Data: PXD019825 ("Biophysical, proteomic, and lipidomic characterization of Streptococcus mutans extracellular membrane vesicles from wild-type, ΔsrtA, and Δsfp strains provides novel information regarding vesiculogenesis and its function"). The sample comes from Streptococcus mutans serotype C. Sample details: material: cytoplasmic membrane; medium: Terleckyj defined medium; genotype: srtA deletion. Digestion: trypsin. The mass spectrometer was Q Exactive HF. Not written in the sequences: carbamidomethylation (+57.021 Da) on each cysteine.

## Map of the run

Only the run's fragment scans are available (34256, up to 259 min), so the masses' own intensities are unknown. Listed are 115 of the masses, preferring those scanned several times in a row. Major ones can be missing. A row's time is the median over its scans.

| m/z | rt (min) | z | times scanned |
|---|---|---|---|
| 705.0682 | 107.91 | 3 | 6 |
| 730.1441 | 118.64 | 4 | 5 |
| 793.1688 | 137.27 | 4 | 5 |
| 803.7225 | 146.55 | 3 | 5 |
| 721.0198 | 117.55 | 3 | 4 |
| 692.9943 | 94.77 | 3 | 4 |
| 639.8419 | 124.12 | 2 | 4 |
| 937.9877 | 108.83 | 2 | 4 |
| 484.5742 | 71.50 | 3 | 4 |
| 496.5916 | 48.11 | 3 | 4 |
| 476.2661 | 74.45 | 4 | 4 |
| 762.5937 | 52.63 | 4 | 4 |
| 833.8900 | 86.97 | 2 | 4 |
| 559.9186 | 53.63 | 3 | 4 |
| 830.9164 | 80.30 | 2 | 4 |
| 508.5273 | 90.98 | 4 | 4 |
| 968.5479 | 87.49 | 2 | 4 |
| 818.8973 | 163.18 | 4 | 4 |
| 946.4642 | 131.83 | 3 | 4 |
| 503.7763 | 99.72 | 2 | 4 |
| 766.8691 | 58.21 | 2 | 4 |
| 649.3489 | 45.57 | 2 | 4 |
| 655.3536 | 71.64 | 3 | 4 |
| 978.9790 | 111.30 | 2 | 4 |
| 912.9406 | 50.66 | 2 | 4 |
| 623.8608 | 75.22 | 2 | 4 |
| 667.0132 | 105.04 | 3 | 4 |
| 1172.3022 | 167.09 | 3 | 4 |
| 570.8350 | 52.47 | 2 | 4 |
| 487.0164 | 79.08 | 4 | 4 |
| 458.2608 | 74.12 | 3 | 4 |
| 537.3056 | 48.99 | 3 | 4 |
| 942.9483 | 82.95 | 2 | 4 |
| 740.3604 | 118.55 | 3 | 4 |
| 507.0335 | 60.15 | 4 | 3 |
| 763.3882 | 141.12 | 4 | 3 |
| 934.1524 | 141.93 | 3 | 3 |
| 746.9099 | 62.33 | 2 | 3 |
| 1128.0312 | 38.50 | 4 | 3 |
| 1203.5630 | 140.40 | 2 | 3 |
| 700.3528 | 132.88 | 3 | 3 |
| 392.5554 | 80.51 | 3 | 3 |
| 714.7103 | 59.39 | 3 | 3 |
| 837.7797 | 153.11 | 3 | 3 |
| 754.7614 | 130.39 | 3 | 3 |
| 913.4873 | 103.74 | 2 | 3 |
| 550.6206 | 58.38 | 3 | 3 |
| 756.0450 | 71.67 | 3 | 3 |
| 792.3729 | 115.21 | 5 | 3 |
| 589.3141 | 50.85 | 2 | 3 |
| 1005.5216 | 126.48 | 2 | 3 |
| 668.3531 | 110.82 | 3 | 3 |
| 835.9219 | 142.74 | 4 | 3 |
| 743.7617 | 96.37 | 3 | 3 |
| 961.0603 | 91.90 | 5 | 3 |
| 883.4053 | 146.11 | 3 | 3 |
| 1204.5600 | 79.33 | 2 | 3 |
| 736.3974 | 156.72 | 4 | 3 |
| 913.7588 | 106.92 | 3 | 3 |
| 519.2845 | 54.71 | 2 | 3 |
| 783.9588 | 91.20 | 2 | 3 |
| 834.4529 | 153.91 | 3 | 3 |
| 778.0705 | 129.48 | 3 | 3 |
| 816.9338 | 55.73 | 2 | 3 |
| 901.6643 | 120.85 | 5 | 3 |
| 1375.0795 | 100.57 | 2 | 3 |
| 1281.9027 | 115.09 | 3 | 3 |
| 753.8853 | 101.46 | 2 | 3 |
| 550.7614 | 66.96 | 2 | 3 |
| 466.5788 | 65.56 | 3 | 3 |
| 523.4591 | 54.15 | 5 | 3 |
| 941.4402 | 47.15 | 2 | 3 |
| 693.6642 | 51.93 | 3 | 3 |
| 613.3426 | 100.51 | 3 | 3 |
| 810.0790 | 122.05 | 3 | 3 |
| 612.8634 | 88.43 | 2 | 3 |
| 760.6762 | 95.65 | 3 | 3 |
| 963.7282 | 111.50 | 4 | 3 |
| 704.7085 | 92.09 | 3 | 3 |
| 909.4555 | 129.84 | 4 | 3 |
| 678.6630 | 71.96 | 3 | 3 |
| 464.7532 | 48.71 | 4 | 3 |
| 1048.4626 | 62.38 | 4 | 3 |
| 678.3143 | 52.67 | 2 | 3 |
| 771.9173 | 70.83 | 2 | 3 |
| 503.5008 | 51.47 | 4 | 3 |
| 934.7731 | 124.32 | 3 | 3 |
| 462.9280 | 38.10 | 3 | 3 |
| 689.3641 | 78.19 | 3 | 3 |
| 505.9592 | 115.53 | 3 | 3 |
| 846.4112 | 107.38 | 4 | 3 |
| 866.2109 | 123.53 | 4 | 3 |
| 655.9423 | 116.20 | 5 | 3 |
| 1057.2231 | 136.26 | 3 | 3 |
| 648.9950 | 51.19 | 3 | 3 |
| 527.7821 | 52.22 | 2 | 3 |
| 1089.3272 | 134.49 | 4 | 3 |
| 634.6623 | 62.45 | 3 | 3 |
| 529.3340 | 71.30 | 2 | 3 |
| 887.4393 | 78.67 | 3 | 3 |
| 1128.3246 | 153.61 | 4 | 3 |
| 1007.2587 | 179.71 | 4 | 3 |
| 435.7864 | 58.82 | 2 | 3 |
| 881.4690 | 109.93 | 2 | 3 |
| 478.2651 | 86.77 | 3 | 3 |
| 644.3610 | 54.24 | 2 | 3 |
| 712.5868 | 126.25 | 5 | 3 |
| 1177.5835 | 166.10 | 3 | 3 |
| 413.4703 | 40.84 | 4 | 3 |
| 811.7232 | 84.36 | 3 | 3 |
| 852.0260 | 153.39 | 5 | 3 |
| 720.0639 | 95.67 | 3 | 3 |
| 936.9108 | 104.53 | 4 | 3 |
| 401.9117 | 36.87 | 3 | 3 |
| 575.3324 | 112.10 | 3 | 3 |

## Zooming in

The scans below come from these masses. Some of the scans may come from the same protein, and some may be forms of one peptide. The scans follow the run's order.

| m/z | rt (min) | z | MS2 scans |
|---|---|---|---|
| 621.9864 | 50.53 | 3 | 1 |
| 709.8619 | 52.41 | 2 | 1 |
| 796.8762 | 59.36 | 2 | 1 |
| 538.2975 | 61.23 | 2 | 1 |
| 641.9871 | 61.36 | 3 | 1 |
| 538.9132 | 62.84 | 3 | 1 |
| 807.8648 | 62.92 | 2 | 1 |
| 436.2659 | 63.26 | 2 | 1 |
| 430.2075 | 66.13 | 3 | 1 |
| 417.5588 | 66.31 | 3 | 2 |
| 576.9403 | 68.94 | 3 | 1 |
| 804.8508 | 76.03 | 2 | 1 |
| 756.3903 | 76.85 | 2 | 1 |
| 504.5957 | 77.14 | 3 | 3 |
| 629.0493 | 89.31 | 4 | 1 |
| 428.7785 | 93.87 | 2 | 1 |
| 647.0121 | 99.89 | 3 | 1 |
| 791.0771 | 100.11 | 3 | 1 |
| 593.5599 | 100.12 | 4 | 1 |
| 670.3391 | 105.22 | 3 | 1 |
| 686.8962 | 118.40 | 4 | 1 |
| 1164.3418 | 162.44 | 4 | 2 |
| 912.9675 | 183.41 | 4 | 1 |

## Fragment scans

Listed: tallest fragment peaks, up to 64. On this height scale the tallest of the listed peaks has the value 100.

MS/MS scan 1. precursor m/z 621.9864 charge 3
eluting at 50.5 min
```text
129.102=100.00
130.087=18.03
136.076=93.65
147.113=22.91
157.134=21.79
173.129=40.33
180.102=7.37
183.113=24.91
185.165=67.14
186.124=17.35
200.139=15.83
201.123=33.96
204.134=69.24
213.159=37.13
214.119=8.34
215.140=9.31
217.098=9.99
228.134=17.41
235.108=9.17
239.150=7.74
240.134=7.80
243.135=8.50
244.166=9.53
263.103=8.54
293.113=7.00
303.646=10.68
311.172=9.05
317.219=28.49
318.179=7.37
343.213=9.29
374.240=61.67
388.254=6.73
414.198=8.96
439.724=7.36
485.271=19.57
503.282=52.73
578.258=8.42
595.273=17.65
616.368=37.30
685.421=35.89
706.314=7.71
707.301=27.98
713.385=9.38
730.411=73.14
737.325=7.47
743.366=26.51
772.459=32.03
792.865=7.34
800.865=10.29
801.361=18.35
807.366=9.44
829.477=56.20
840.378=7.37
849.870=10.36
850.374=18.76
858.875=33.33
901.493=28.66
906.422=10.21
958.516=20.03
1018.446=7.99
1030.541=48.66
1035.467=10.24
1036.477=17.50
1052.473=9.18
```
Peak assignments: y1-H2O = 129.10, y1-NH3 = 130.09, imm. Y = 136.08, y1 = 147.11, a2 = 173.13, b2-H2O = 183.11, y2-H2O = 186.12, internal-NI-CO = 200.14, b2 = 201.12, y2 = 204.13, internal-VN = 214.12, internal-IE-CO = 215.14, internal-NI = 228.13, internal-IE = 243.14, internal-YE = 293.11, b3-H2O = 311.17, y3 = 317.22, y4 = 374.24, internal-NIEG = 414.20, y5-H2O = 485.27, y5 = 503.28, y6 = 616.37, y7-NH3 = 713.39, y7 = 730.41, b7 = 743.37, y8 = 829.48, b8 = 906.42, y9 = 958.52, b9-NH3 = 1018.45, b9 = 1035.47
Peptide matches: {"VTQKN[+0.9840]GNYEVNIEGLGK": "80%", "VTQKNGN[+0.9840]YEVNIEGLGK": "15%"}
Source protein: DUF2207 domain-containing protein (IGS65_006605, A0AAX1K1E8)

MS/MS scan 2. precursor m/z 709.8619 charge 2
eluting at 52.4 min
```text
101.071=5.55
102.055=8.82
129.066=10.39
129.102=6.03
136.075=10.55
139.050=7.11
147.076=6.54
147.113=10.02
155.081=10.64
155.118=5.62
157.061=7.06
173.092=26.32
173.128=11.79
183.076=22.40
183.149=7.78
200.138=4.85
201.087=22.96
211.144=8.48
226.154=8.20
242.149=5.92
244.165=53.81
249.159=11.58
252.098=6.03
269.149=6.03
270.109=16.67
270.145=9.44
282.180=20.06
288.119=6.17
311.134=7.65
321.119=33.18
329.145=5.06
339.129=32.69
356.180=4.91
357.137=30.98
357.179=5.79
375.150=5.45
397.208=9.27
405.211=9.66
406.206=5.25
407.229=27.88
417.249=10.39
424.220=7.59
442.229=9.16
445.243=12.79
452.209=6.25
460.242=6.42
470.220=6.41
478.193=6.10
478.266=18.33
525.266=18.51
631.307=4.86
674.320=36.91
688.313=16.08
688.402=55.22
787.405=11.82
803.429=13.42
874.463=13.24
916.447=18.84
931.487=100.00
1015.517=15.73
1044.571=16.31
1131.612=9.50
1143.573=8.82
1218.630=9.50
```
Peak assignments: internal-GA-CO = 101.07, a1 = 102.06, internal-GA = 129.07, y1-H2O = 129.10, imm. Y = 136.08, y1 = 147.11, a2 = 173.09, b2-H2O = 183.08, internal-PI-CO = 183.15, b2 = 201.09, internal-PI = 211.14, y2-H2O = 226.15, internal-IGA = 242.15, y2 = 244.17, b3-H2O = 270.11, internal-PIA = 282.18, b3 = 288.12, b4-H2O = 357.14, internal-IGAD = 357.18, b4 = 375.15, internal-ADPI = 397.21, y3 = 407.23, internal-PIAY = 445.24, b5-H2O = 470.22, y4 = 478.27, y6 = 688.40, y7 = 803.43, y8 = 874.46, y9 = 931.49, y10 = 1044.57, y11 = 1131.61, y12 = 1218.63
Peptide matches: {"EASSIGADPIAYPK": "99%"}
Source protein: Uncharacterized protein (SMU_501, Q8DVI7)
Further peaks fit a co-eluting peptide: YIQVEIPSGSGNR, charge 2, m/z 710.36; its peaks: b3 = 405.21, y7 = 674.32, y8 = 787.41, y9 = 916.45, y10 = 1015.52, y11 = 1143.57

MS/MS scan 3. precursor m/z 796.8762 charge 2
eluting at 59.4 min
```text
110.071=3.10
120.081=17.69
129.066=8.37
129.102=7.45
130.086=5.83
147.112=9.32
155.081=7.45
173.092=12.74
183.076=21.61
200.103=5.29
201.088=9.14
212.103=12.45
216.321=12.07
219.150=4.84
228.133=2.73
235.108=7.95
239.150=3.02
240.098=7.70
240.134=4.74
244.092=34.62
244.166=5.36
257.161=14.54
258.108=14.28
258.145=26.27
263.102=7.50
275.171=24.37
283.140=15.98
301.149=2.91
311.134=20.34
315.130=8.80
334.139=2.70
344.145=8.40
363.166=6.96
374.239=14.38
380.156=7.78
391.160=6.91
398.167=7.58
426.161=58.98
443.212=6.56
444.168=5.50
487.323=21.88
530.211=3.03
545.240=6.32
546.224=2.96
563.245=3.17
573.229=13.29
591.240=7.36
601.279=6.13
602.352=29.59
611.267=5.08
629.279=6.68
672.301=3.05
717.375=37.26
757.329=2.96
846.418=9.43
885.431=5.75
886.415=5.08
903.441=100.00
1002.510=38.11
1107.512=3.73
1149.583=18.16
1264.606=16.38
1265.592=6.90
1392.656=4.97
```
Peak assignments: imm. F = 120.08, internal-AG = 129.07, y1-H2O = 129.10, y1-NH3 = 130.09, y1 = 147.11, a2 = 173.09, b2-H2O = 183.08, internal-AGA = 200.10, b2 = 201.09, internal-VQ = 228.13, internal-DF-CO = 235.11, b3-H2O = 240.10, internal-GAD = 244.09, y2-H2O = 257.16, b3 = 258.11, y2-NH3 = 258.15, internal-DF = 263.10, y2 = 275.17, b4-H2O = 311.13, internal-AGAD = 315.13, internal-ADF = 334.14, internal-DDL = 344.15, y3 = 374.24, internal-GADF = 391.16, b5-H2O = 426.16, y8-H2O++ = 443.21, b5 = 444.17, y4 = 487.32, a6 = 563.25, b6-H2O = 573.23, b6 = 591.24, y5 = 602.35, b7-H2O = 672.30, y6 = 717.38, y7 = 846.42, y8-H2O = 885.43, y8-NH3 = 886.42, y8 = 903.44, y9 = 1002.51, y10 = 1149.58, y11 = 1264.61, y13 = 1392.66
Peptide matches: {"EAGADFVGEDDLVQK": "99%"}
Source protein: Large ribosomal subunit protein uL1 (rplA, Q8DSY0)

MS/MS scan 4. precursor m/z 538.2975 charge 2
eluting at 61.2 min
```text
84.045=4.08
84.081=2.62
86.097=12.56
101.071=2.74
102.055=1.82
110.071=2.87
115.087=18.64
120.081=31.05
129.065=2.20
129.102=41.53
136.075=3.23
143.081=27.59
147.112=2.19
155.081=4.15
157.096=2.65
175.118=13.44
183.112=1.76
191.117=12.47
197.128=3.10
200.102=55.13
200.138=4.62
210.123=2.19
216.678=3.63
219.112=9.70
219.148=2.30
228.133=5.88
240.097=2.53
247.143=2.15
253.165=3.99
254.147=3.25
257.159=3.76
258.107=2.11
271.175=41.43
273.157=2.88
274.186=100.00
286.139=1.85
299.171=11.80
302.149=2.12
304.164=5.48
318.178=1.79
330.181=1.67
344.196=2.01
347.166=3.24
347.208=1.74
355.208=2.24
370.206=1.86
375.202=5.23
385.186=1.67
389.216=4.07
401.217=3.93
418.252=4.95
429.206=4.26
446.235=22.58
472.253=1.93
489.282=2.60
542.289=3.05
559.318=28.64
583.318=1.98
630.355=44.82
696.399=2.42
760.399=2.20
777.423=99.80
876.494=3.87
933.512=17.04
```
Peak assignments: imm. L/I = 86.10, internal-AG-CO = 101.07, a2 = 115.09, imm. F = 120.08, internal-AG = 129.07, internal-GV-CO = 129.10, b2 = 143.08, internal-GV = 157.10, y1 = 175.12, internal-FA-CO = 191.12, b3 = 200.10, internal-FA = 219.11, internal-VF-CO = 219.15, internal-AGV = 228.13, internal-VF = 247.14, y2-NH3 = 257.16, a4 = 271.18, y2 = 274.19, internal-IGD = 286.14, b4 = 299.17, internal-GVF = 304.16, internal-VFA = 318.18, internal-AGVF = 375.20, y3 = 389.22, y4-NH3 = 429.21, b5 = 446.24, y5-NH3 = 542.29, y5 = 559.32, b7 = 630.36, y7-NH3 = 760.40, y7 = 777.42, y8 = 876.49, y9 = 933.51
Peptide matches: {"AAGVFAIGDVR": "99%"}
Source protein: Thioredoxin reductase (trxB, A0AAX1K1G8)

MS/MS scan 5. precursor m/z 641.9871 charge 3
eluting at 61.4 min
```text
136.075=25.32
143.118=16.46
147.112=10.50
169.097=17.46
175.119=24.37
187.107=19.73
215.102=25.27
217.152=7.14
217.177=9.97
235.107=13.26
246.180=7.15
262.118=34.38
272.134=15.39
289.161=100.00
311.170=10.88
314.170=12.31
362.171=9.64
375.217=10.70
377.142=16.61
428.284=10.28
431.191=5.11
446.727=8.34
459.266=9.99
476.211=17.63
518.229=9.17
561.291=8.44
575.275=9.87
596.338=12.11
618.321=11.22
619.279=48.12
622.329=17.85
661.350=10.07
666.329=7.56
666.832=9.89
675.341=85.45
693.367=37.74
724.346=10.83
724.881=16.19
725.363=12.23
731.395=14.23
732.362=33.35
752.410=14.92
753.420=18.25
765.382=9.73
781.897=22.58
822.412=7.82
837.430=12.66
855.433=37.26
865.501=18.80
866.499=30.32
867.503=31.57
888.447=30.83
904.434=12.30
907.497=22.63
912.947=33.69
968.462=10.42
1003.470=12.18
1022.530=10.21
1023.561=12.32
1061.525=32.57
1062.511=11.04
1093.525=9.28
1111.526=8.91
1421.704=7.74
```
Peak assignments: no assignments
Peptide matches: unassigned

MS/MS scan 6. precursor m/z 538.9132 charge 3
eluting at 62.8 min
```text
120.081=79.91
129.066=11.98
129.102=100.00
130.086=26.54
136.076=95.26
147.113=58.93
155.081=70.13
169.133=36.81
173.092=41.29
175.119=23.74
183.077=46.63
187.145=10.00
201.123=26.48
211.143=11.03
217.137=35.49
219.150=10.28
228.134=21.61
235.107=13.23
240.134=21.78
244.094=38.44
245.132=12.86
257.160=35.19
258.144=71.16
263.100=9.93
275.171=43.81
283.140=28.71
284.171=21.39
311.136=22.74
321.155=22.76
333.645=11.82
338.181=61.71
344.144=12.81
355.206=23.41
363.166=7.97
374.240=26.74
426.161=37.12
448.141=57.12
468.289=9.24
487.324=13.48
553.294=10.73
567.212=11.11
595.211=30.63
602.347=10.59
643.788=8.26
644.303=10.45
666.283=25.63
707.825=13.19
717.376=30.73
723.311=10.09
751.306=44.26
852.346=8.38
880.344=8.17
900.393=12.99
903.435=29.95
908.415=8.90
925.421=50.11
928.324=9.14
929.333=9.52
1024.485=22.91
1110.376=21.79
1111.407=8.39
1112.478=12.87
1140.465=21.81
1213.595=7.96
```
Against scan 3, the neutral mass is about 21.98 Da heavier. Shared peaks include that scan's y1, y2, y3, y4, y5 and y6. Moved by the same mass: that scan's y8 to 925.42, y9 to 1024.49.
Peak assignments: imm. F = 120.08, y1-H2O = 129.10, y1-NH3 = 130.09, y1 = 147.11, a2 = 173.09, b2-H2O = 183.08, internal-GAD = 244.09, y2-H2O = 257.16, y2-NH3 = 258.14, y2 = 275.17, b4-H2O = 311.14, internal-DDL = 344.14, y3 = 374.24, b5-H2O = 426.16, y4 = 487.32, y5 = 602.35, y11++ = 643.79, y13++ = 707.83, y6 = 717.38, b9-H2O = 880.34, y8 = 925.42, y9 = 1024.49
Peptide matches: {"EAGADFVGEDDLVQK plus a sodium ion in place of a proton (+21.982 Da), site not determined": "90%"}
Source protein: Large ribosomal subunit protein uL1 (rplA, Q8DSY0)

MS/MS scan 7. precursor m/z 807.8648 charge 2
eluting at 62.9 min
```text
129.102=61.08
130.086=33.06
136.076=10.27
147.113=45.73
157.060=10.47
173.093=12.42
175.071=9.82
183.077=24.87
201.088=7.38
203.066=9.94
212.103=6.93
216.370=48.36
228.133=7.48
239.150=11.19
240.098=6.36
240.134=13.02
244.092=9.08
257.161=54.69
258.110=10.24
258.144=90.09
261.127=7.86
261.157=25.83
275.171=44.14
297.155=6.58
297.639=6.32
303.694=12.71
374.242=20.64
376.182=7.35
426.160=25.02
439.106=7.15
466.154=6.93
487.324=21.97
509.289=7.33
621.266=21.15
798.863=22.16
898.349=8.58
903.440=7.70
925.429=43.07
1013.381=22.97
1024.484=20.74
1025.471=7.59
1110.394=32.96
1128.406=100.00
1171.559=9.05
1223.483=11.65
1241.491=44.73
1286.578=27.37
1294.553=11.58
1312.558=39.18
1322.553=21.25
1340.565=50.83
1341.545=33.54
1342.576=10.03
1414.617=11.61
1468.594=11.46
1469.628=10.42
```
The same neutral mass as scan 6, in a different charge state and at about the same time. Recurring here: that scan's y1, y2, y3, y4, y8 and y9.
Peak assignments: y1-H2O = 129.10, y1-NH3 = 130.09, y1 = 147.11, a2 = 173.09, b2-H2O = 183.08, b2 = 201.09, internal-VQ = 228.13, b3-H2O = 240.10, internal-GAD = 244.09, y2-H2O = 257.16, b3 = 258.11, y2-NH3 = 258.14, y2 = 275.17, y3 = 374.24, b5-H2O = 426.16, internal-GE[+21.9819]DD = 439.11, y4 = 487.32, precursor-H2O++ = 798.86, b9 = 898.35, y8 = 925.43, b10 = 1013.38, y9 = 1024.48, b11-H2O = 1110.39, b11 = 1128.41, y10 = 1171.56, b12-H2O = 1223.48, b12 = 1241.49, y11 = 1286.58, a13 = 1312.56, b13-H2O = 1322.55, b13 = 1340.57, b14 = 1468.59
Peptide matches: {"EAGADFVGEDDLVQK, carrying a sodium ion in place of a proton (+21.982 Da) at an undetermined site": "90%"}
Source protein: Large ribosomal subunit protein uL1 (rplA, Q8DSY0)

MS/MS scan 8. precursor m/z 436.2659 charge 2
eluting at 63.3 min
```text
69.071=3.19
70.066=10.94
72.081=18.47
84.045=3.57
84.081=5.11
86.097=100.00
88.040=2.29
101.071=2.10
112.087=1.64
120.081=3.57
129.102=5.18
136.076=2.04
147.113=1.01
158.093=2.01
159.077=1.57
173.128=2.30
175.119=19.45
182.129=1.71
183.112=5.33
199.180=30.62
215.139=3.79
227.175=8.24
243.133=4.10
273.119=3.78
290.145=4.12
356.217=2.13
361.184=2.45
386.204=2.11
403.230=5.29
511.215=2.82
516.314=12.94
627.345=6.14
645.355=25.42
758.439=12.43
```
Peak assignments: imm. E-H2O = 84.05, imm. L/I = 86.10, imm. D = 88.04, imm. R-NH3 = 112.09, y1-NH3 = 158.09, y1 = 175.12, a2 = 199.18, internal-LE-CO = 215.14, b2 = 227.18, internal-LE = 243.13, y2-NH3 = 273.12, y2 = 290.15, b3 = 356.22, y3-NH3 = 386.20, y3 = 403.23, y4 = 516.31, y5-H2O = 627.35, y5 = 645.36, y6 = 758.44
Peptide matches: {"ILELLDR": "99%"}
Source protein: Sugar-phosphate phosphatase transcriptional regulator SppR (sppR, A0AAX1K154)

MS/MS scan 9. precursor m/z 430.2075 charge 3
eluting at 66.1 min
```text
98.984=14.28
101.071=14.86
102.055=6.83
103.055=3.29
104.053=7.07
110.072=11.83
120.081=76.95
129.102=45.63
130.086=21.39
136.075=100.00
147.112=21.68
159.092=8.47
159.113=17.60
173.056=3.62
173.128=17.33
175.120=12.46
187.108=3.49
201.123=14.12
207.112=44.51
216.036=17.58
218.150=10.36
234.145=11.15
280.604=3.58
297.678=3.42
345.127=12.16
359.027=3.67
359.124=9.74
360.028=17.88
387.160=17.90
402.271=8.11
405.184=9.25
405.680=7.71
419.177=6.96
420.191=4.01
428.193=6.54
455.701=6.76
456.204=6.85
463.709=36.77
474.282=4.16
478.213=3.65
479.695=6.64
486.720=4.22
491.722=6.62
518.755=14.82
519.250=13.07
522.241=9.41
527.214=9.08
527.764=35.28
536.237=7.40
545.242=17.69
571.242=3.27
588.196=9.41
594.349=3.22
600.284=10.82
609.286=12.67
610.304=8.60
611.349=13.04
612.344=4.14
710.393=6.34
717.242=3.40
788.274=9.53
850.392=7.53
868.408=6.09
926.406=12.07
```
Peak assignments: imm. E = 102.06, y1-H2O = 129.10, y1-NH3 = 130.09, imm. Y = 136.08, y1 = 147.11, y2-NH3 = 201.12, a2 = 207.11, y2 = 218.15, y4 = 402.27, y10-H2O++ = 518.76, y10-NH3++ = 519.25, y10++ = 527.76, y11-H2O++ = 600.28, y11++ = 609.29, b6 = 717.24, b7 = 788.27, y8-H2O = 850.39, y8 = 868.41
Peptide matches: {"AYSVEEAVALAK plus a calcium ion in place of two protons (+37.947 Da), site not determined": "90%"}
Source protein: Large ribosomal subunit protein uL1 (rplA, Q8DSY0)

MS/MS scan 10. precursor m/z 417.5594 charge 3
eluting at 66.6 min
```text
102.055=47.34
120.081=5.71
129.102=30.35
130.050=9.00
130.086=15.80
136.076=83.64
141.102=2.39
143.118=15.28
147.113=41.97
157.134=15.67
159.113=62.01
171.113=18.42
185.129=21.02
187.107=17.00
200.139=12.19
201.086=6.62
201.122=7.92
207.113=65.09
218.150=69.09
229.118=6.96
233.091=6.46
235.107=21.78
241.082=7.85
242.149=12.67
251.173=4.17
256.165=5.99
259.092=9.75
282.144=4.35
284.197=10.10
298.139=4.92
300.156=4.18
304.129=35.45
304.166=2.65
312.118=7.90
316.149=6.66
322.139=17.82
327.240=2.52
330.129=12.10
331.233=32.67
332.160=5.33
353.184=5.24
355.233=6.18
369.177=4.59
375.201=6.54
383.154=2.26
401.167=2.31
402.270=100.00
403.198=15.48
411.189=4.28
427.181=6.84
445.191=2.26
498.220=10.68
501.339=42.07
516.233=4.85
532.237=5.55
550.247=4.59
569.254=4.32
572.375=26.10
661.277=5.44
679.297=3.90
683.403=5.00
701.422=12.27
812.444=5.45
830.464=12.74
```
Relative to scan 9, this peptide measures about 37.94 Da lighter. Recurring here: scan 9's y1, y2 and y4. Moved by the same mass: scan 9's b6 to 679.30, y8 to 830.46.
Peak assignments: imm. E = 102.06, y1-H2O = 129.10, y1-NH3 = 130.09, imm. Y = 136.08, internal-AV-CO = 143.12, y1 = 147.11, internal-AL-CO = 157.13, internal-SV-CO = 159.11, internal-AV = 171.11, internal-AL = 185.13, internal-SV = 187.11, y2-H2O = 200.14, internal-EA = 201.09, y2-NH3 = 201.12, a2 = 207.11, y2 = 218.15, internal-VE = 229.12, b2 = 235.11, internal-EE-H2O = 241.08, internal-AVA = 242.15, y5++ = 251.17, internal-ALA = 256.17, internal-EE = 259.09, internal-EAV-H2O = 282.14, internal-VAL = 284.20, internal-SVE-H2O = 298.14, internal-EAV = 300.16, b3-H2O = 304.13, internal-EEA-H2O = 312.12, internal-SVE = 316.15, b3 = 322.14, internal-EEA = 330.13, y3 = 331.23, internal-AVAL = 355.23, y4 = 402.27, b4-H2O = 403.20, internal-SVEE = 445.19, y5 = 501.34, b5-H2O = 532.24, b5 = 550.25, y6 = 572.38, b6-H2O = 661.28, b6 = 679.30, y7-H2O = 683.40, y7 = 701.42, y8-H2O = 812.44, y8 = 830.46
Peptide matches: {"AYSVEEAVALAK": "99%"}
Source protein: Large ribosomal subunit protein uL1 (rplA, Q8DSY0)

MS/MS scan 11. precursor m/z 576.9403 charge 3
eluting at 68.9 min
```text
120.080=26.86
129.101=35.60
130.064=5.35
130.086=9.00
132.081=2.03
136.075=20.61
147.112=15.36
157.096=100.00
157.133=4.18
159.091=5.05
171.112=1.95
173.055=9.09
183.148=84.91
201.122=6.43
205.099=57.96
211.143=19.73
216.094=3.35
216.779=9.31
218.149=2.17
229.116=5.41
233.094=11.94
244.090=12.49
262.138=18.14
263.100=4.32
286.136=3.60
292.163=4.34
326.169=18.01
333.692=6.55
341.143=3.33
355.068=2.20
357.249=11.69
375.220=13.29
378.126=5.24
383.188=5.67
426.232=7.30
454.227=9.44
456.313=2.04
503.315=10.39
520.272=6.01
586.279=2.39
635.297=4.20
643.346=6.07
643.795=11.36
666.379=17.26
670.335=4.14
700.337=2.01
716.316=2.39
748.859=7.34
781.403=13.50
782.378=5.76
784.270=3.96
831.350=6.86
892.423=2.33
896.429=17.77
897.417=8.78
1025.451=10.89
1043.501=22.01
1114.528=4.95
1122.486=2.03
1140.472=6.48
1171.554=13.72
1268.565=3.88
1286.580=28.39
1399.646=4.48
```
Peak assignments: imm. F = 120.08, y1-H2O = 129.10, y1-NH3 = 130.09, imm. Y = 136.08, y1 = 147.11, internal-DG = 173.06, internal-PI-CO = 183.15, internal-ID-CO = 201.12, a2 = 205.10, internal-PI = 211.14, internal-ID = 229.12, b2 = 233.09, internal-DGA = 244.09, y2 = 262.14, internal-FD = 263.10, internal-IDG = 286.14, internal-YK = 292.16, internal-PID = 326.17, y5++ = 333.69, y3 = 375.22, internal-FDD = 378.13, internal-PIDG = 383.19, internal-PIDGA = 454.23, y4 = 503.32, internal-DYKI = 520.27, y10++ = 586.28, y11++ = 643.80, y5 = 666.38, y12++ = 700.34, y13++ = 748.86, y6 = 781.40, y7 = 896.43, y8 = 1043.50, y9 = 1114.53, y10 = 1171.55, y11-H2O = 1268.57, y11 = 1286.58
Peptide matches: {"TMPIDGAFDDYKIDK": "99%"}
Source protein: DUF2207 domain-containing protein (IGS65_006605, A0AAX1K1E8)

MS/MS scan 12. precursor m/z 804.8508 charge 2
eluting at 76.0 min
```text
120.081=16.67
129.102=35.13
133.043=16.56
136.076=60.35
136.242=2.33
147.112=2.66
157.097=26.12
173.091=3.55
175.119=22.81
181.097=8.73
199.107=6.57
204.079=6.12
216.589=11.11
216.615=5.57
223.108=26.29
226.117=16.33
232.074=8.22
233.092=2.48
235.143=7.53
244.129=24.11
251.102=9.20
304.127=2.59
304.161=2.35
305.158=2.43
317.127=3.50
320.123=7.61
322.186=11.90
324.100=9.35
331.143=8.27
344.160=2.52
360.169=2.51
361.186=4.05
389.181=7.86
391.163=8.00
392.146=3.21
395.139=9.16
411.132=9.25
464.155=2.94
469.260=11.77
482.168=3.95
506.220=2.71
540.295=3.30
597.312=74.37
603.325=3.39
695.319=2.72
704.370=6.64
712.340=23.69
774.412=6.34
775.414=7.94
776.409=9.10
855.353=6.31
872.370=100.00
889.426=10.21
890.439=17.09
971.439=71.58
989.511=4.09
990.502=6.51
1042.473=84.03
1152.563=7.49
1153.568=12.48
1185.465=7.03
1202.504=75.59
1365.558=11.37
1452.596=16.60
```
Peak assignments: imm. F = 120.08, a2 = 129.10, imm. C(cam) = 133.04, imm. Y = 136.08, b2 = 157.10, y1 = 175.12, internal-CA-CO = 204.08, internal-SY-CO = 223.11, b3-H2O = 226.12, internal-CA = 232.07, internal-SY-H2O = 233.09, b3 = 244.13, internal-SY = 251.10, y2-NH3 = 305.16, y2 = 322.19, internal-YC = 324.10, internal-CAV = 331.14, b4-H2O = 389.18, internal-DGAF = 391.16, internal-YCA = 395.14, internal-SYC = 411.13, y3 = 469.26, internal-SYCA = 482.17, y4 = 540.30, y5 = 597.31, y6-NH3 = 695.32, y6 = 712.34, y7 = 872.37, y8 = 971.44, y9 = 1042.47, y10 = 1202.50, y11 = 1365.56, y12 = 1452.60
Peptide matches: {"GVSYCAVCDGAFFR": "99%"}
Source protein: Thioredoxin reductase (trxB, A0AAX1K1G8)

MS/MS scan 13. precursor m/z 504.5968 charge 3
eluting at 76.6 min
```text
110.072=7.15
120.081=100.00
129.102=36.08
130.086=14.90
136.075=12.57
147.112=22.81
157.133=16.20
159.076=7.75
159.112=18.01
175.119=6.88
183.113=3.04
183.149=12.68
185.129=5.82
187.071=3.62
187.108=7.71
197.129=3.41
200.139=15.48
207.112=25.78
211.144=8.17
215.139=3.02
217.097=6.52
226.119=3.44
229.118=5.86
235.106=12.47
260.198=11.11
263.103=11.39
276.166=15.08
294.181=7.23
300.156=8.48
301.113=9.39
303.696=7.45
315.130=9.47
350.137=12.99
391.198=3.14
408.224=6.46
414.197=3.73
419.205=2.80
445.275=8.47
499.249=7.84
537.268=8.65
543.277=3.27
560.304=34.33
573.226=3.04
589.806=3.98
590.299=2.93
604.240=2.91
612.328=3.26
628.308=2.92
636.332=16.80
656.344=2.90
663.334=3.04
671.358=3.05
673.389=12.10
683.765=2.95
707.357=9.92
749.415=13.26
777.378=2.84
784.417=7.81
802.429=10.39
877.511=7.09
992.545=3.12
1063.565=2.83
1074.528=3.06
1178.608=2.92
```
Peak assignments: imm. F = 120.08, y1-H2O = 129.10, y1-NH3 = 130.09, y1 = 147.11, a2 = 159.11, b2 = 187.11, y2 = 294.18, internal-SFD = 350.14, y3-NH3 = 391.20, y3 = 408.22, y4 = 537.27, y10++ = 589.81, y5 = 636.33, y11++ = 663.33, y6 = 749.42, y7 = 877.51, y8 = 992.55, y9 = 1063.57, y10 = 1178.61
Peptide matches: {"VSFDADKLVENFK": "99%"}
Source protein: Large ribosomal subunit protein uL1 (rplA, Q8DSY0)
Further peaks fit a co-eluting peptide: ALDAQLVEIDGQLK, charge 3, m/z 504.95; its peaks: b2 = 185.13, y2 = 260.20, b3 = 300.16, y4 = 445.28, b5 = 499.25, y5 = 560.30, y6 = 673.39, y7 = 802.43

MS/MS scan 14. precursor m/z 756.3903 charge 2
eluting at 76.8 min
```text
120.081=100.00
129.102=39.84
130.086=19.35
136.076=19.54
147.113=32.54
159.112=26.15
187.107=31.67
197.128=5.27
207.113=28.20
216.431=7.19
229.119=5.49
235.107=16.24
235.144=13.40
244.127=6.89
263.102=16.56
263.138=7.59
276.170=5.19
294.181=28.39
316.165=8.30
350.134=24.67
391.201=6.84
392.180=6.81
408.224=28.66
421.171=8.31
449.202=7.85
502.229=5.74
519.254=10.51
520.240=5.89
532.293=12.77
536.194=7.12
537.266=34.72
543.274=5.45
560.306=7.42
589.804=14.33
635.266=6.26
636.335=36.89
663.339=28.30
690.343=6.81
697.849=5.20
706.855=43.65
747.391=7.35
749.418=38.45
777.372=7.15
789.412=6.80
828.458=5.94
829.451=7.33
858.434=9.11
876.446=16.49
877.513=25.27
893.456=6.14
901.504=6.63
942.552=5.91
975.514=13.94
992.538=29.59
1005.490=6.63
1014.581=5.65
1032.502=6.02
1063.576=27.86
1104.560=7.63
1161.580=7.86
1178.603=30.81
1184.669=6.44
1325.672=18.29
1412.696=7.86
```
Same neutral mass as scan 13, at another charge and at about the same time. Recurring here: that scan's y5, y6, y7, y8, y9, y10, y10++ and y11++.
Peak assignments: imm. F = 120.08, y1-H2O = 129.10, y1-NH3 = 130.09, y1 = 147.11, a2 = 159.11, b2 = 187.11, internal-SF-CO = 207.11, internal-VE = 229.12, internal-SF = 235.11, internal-DK = 244.13, internal-FD = 263.10, y2-H2O = 276.17, y2 = 294.18, b3-H2O = 316.17, internal-SFD = 350.13, y3-NH3 = 391.20, y3 = 408.22, internal-SFDA = 421.17, b4 = 449.20, b5-H2O = 502.23, y4-H2O = 519.25, b5 = 520.24, y9++ = 532.29, y4 = 537.27, y10++ = 589.80, b6 = 635.27, y5 = 636.34, y11++ = 663.34, y12-H2O++ = 697.85, y12++ = 706.86, precursor-H2O++ = 747.39, y6 = 749.42, b8-H2O = 858.43, b8 = 876.45, y7 = 877.51, b9 = 975.51, y8 = 992.54, y9 = 1063.58, b10 = 1104.56, y10-NH3 = 1161.58, y10 = 1178.60, y11 = 1325.67, y12 = 1412.70
Peptide matches: {"VSFDADKLVENFK": "99%"}
Source protein: Large ribosomal subunit protein uL1 (rplA, Q8DSY0)

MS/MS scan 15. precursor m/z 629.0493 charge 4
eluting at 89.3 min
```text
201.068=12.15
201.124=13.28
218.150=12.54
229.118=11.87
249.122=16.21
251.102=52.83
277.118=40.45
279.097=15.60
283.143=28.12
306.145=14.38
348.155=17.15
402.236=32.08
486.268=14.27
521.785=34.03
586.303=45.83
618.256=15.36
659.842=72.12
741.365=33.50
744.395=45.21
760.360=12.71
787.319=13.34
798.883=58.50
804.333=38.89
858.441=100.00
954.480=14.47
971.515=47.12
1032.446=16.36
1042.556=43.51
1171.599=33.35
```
Peak assignments: y2-NH3 = 201.12, y2 = 218.15, internal-LD = 229.12, internal-FE-CO = 249.12, internal-DY-CO = 251.10, internal-FE = 277.12, internal-DY = 279.10, internal-FEA = 348.16, y4 = 402.24, y9++ = 486.27, y10++ = 521.79, y11++ = 586.30, b5 = 618.26, y12++ = 659.84, y13++ = 741.37, y7 = 744.40, b6-NH3 = 787.32, y14++ = 798.88, b6 = 804.33, y8 = 858.44, y9 = 971.52, b8 = 1032.45, y10 = 1042.56, y11 = 1171.60
Peptide matches: {"MNKEDWLDYFEAINGREPSAK": "99%"}
Source protein: Uncharacterized protein (SMU_501, Q8DVI7)

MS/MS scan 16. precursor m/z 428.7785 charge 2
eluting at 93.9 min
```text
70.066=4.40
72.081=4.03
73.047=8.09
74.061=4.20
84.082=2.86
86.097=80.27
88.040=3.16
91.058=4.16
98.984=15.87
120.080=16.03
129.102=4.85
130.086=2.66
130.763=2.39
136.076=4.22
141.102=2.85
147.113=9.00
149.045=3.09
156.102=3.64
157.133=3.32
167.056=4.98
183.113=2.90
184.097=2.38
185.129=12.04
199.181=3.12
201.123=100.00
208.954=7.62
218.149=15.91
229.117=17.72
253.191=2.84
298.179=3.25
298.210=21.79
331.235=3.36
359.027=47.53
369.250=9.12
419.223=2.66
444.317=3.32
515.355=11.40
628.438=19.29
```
Peak assignments: imm. K-NH3 = 84.08, imm. L/I = 86.10, a1 = 88.04, y1-H2O = 129.10, y1-NH3 = 130.09, y1 = 147.11, internal-LA-CO = 157.13, internal-LA = 185.13, a2 = 201.12, y2 = 218.15, b2 = 229.12, internal-ILA = 298.21, y3 = 331.24, internal-ALLA = 369.25, y4 = 444.32, y5 = 515.36, y6 = 628.44
Peptide matches: {"DILALLAK": "99%"}
Source protein: Response regulator transcription factor (IGS65_005485, A0AAX1K0J3)

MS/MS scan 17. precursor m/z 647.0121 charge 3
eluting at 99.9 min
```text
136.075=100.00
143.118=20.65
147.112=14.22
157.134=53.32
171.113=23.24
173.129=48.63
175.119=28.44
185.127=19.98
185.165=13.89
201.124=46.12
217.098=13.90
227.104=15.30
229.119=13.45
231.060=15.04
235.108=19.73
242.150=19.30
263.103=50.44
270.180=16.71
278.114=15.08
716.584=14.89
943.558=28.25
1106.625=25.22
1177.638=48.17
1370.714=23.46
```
Peak assignments: imm. Y = 136.08, internal-VA-CO = 143.12, y1 = 147.11, internal-VA = 171.11, internal-TV-CO = 173.13, internal-TV = 201.12, internal-VE = 229.12, a2 = 235.11, b2 = 263.10, internal-YN = 278.11, y8 = 943.56, y9 = 1106.63, y10 = 1177.64
Peptide matches: {"FDATVEVAYNLNIDVKK": "90%"}
Source protein: Large ribosomal subunit protein uL1 (rplA, Q8DSY0)

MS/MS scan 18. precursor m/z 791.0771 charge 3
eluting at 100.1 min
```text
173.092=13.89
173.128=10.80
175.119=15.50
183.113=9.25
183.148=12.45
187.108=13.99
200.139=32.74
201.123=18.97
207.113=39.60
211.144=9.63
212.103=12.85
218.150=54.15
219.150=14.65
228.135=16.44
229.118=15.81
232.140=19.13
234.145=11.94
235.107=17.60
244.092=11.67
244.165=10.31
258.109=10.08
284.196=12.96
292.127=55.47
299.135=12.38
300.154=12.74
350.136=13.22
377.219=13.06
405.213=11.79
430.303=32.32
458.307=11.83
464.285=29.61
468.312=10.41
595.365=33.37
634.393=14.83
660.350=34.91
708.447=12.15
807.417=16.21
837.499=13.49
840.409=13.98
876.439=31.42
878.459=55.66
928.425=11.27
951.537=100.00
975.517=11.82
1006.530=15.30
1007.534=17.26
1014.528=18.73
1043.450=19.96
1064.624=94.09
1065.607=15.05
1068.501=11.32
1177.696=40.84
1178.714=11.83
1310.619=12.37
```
Compared with scan 14, the neutral mass is about 859.44 Da heavier. The peaks in common include scan 14's b2, b8 and b9.
Peak assignments: b2 = 187.11, y2-H2O = 200.14, y2-NH3 = 201.12, y2 = 218.15, internal-VIA = 284.20, internal-SFD = 350.14, y4 = 430.30, y6 = 660.35, y7 = 807.42, b8 = 876.44, y8 = 878.46, b9 = 975.52
Peptide matches: {"VSFDADKLVENFKAFN[+0.9840]DVIAK": "85%", "anything else": "15%"}
Source protein: Large ribosomal subunit protein uL1 (rplA, Q8DSY0)

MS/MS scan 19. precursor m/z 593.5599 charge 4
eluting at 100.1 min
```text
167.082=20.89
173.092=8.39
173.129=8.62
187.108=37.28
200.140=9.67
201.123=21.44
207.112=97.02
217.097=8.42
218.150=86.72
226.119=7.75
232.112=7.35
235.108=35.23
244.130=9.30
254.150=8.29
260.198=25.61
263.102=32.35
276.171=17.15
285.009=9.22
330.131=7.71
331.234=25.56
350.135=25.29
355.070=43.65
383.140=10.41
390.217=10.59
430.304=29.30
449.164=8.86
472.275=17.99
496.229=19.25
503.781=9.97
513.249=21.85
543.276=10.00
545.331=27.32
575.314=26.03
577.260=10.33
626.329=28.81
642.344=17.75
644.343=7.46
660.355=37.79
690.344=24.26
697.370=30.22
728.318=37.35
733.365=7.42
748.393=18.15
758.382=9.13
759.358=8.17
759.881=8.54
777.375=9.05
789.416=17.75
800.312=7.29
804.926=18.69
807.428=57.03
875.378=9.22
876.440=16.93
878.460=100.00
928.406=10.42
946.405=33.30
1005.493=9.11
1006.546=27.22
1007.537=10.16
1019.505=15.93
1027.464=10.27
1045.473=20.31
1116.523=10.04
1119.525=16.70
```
The same neutral mass as scan 18, at another charge and at about the same time. Shared peaks include that scan's b2, b8, y2, y4, y6, y7 and y8.
Peak assignments: b2 = 187.11, y2-H2O = 200.14, y2-NH3 = 201.12, internal-SF-CO = 207.11, internal-SF-H2O = 217.10, y2 = 218.15, internal-SF = 235.11, internal-DK = 244.13, internal-FD = 263.10, internal-FK = 276.17, internal-N[+0.9840]DV = 330.13, y3 = 331.23, internal-SFD = 350.14, y4 = 430.30, internal-FDAD = 449.16, y9++ = 503.78, y5 = 545.33, y6-H2O = 642.34, y6 = 660.36, y12-NH3++ = 690.34, y13++ = 748.39, y7-H2O = 789.42, y14++ = 804.93, y7 = 807.43, b8 = 876.44, y8 = 878.46, y9 = 1006.55
Peptide matches: {"VSFDADKLVENFKAFN[+0.9840]DVIAK": "99%"}
Source protein: Large ribosomal subunit protein uL1 (rplA, Q8DSY0)

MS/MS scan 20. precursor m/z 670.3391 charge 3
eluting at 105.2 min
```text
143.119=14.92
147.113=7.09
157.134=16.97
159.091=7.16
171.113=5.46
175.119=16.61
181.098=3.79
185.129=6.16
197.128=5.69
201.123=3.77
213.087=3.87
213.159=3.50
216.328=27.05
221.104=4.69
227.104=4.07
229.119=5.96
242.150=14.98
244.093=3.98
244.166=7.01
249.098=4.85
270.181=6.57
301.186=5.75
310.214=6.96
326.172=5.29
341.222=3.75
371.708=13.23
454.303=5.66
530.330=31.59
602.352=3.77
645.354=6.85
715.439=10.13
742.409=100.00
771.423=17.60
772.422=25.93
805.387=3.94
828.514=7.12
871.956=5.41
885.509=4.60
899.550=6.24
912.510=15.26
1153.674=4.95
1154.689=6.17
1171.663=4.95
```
Peak assignments: a2 = 143.12, b2 = 171.11, y1 = 175.12, internal-EV-CO = 201.12, internal-PD = 213.09, internal-EV = 229.12, internal-EN = 244.09, internal-IPD = 326.17, y6++ = 371.71, y4 = 530.33, y5 = 645.35, y6 = 742.41, y8 = 912.51
Peptide matches: {"GLYENEVYQGIPDLLER at M+1": "90%"}
Source protein: Phosphoglycolate phosphatase (SMU_1254, Q8DTS3)

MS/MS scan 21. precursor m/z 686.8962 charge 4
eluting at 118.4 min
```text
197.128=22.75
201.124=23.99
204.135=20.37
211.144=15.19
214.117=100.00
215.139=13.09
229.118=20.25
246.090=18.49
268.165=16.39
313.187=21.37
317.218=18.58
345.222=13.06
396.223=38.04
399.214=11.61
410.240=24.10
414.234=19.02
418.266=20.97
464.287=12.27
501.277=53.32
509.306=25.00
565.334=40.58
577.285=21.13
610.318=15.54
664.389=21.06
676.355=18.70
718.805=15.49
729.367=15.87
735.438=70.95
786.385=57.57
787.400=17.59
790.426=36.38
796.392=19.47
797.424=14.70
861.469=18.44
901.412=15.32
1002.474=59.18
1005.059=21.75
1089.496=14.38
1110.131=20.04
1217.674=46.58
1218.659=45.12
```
Peak assignments: y4-NH3++ = 201.12, y2 = 204.14, b2 = 214.12, internal-PLG = 268.17, b3 = 313.19, y3 = 317.22, b4-H2O = 396.22, b4 = 414.23, y4 = 418.27, internal-PLGPV = 464.29, b5-H2O = 509.31, y5 = 565.33, y7 = 735.44, y12 = 1217.67
Peptide matches: {"NVVTLPLGPVISTHVGPNTLAVFTIGK": "90%"}
Source protein: DegV family protein (IGS65_008460, A0AAX1K1S5)

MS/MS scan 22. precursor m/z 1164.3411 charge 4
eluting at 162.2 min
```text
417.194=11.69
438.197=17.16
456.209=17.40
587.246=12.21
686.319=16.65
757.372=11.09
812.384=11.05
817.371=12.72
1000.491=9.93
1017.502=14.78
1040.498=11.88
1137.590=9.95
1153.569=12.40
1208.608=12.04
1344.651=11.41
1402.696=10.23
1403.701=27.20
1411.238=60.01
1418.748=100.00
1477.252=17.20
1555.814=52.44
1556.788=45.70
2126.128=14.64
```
Peak assignments: no assignments
Peptide matches: none found

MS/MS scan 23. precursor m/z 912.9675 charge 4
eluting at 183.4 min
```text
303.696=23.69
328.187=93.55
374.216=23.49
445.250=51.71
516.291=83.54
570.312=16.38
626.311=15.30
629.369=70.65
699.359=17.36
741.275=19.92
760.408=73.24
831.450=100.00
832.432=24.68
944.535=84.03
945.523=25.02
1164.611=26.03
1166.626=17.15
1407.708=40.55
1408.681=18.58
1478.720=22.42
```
Peak assignments: b3 = 328.19, y3 = 374.22, y4 = 445.25, y5 = 516.29, b5 = 570.31, internal-PQASIE = 626.31, y6 = 629.37, b6 = 699.36, y7 = 760.41, y8 = 831.45, y9 = 944.54, y11 = 1164.61, y14 = 1407.71, y15 = 1478.72
Peptide matches: {"DIVLEEYPQASIEIVDTLAAAGGEGYLAMLAAQAR": "90%"}
Source protein: DegV family protein (IGS65_008460, A0AAX1K1S5)

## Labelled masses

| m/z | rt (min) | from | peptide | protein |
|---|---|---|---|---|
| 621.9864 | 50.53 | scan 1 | VTQKN[+0.9840]GNYEVNIEGLGK (site uncertain) | DUF2207 domain-containing protein (A0AAX1K1E8) |
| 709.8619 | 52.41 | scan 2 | EASSIGADPIAYPK | Uncharacterized protein (Q8DVI7) |
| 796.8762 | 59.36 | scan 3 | EAGADFVGEDDLVQK | rplA |
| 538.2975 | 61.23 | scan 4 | AAGVFAIGDVR | trxB |
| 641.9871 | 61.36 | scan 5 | no label | - |
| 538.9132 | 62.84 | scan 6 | EAGADFVGEDDLVQK, carrying a sodium ion in place of a proton (+21.982 Da) at an undetermined site | rplA |
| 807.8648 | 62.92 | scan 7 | EAGADFVGEDDLVQK, carrying a sodium ion in place of a proton (+21.982 Da) at an undetermined site | rplA |
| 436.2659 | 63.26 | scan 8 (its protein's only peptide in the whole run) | ILELLDR | sppR (rests on one peptide) |
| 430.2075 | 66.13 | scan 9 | AYSVEEAVALAK, carrying a calcium ion in place of two protons (+37.947 Da) at an undetermined site | rplA |
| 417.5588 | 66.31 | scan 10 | AYSVEEAVALAK | rplA |
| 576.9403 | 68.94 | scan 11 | TMPIDGAFDDYKIDK | DUF2207 domain-containing protein (A0AAX1K1E8) |
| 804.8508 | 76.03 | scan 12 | GVSYCAVCDGAFFR | trxB |
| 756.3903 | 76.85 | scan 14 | VSFDADKLVENFK | rplA |
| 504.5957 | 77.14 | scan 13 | VSFDADKLVENFK | rplA |
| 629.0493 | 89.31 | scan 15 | MNKEDWLDYFEAINGREPSAK | Uncharacterized protein (Q8DVI7) |
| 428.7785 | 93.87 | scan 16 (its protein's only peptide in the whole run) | DILALLAK | Response regulator transcription factor (A0AAX1K0J3) (rests on one peptide) |
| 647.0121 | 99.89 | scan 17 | FDATVEVAYNLNIDVKK | rplA |
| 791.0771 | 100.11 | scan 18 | VSFDADKLVENFKAFN[+0.9840]DVIAK | rplA |
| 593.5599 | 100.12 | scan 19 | VSFDADKLVENFKAFN[+0.9840]DVIAK | rplA |
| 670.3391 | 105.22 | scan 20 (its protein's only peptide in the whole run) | GLYENEVYQGIPDLLER at M+1 | Phosphoglycolate phosphatase (Q8DTS3) (rests on one peptide) |
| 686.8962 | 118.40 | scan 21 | NVVTLPLGPVISTHVGPNTLAVFTIGK | DegV family protein (A0AAX1K1S5) |
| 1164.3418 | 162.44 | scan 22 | no label | - |
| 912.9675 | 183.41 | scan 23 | DIVLEEYPQASIEIVDTLAAAGGEGYLAMLAAQAR | DegV family protein (A0AAX1K1S5) |

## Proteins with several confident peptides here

- Scans 1 and 11: 2 peptides of DUF2207 domain-containing protein (IGS65_006605, A0AAX1K1E8). These scans cover residues 189-205 and 379-393 of its 633 residues.
- Scans 2 and 15: 2 peptides of Uncharacterized protein (SMU_501, Q8DVI7). These scans cover residues 1-21 and 59-72 of its 364 residues.
- Scans 3, 6, 7, 9, 10, 13, 14, 17, 18 and 19: 5 peptides of Large ribosomal subunit protein uL1 (rplA, Q8DSY0). These scans cover residues 20-31, 38-54, 89-103 and 178-198 of its 229 residues.
- Scans 4 and 12: 2 peptides of Thioredoxin reductase (trxB, A0AAX1K1G8). These scans cover residues 126-139 and 265-275 of its 304 residues.
- Scans 21 and 23: 2 peptides of DegV family protein (IGS65_008460, A0AAX1K1S5). These scans cover residues 105-139 and 257-283 of its 286 residues.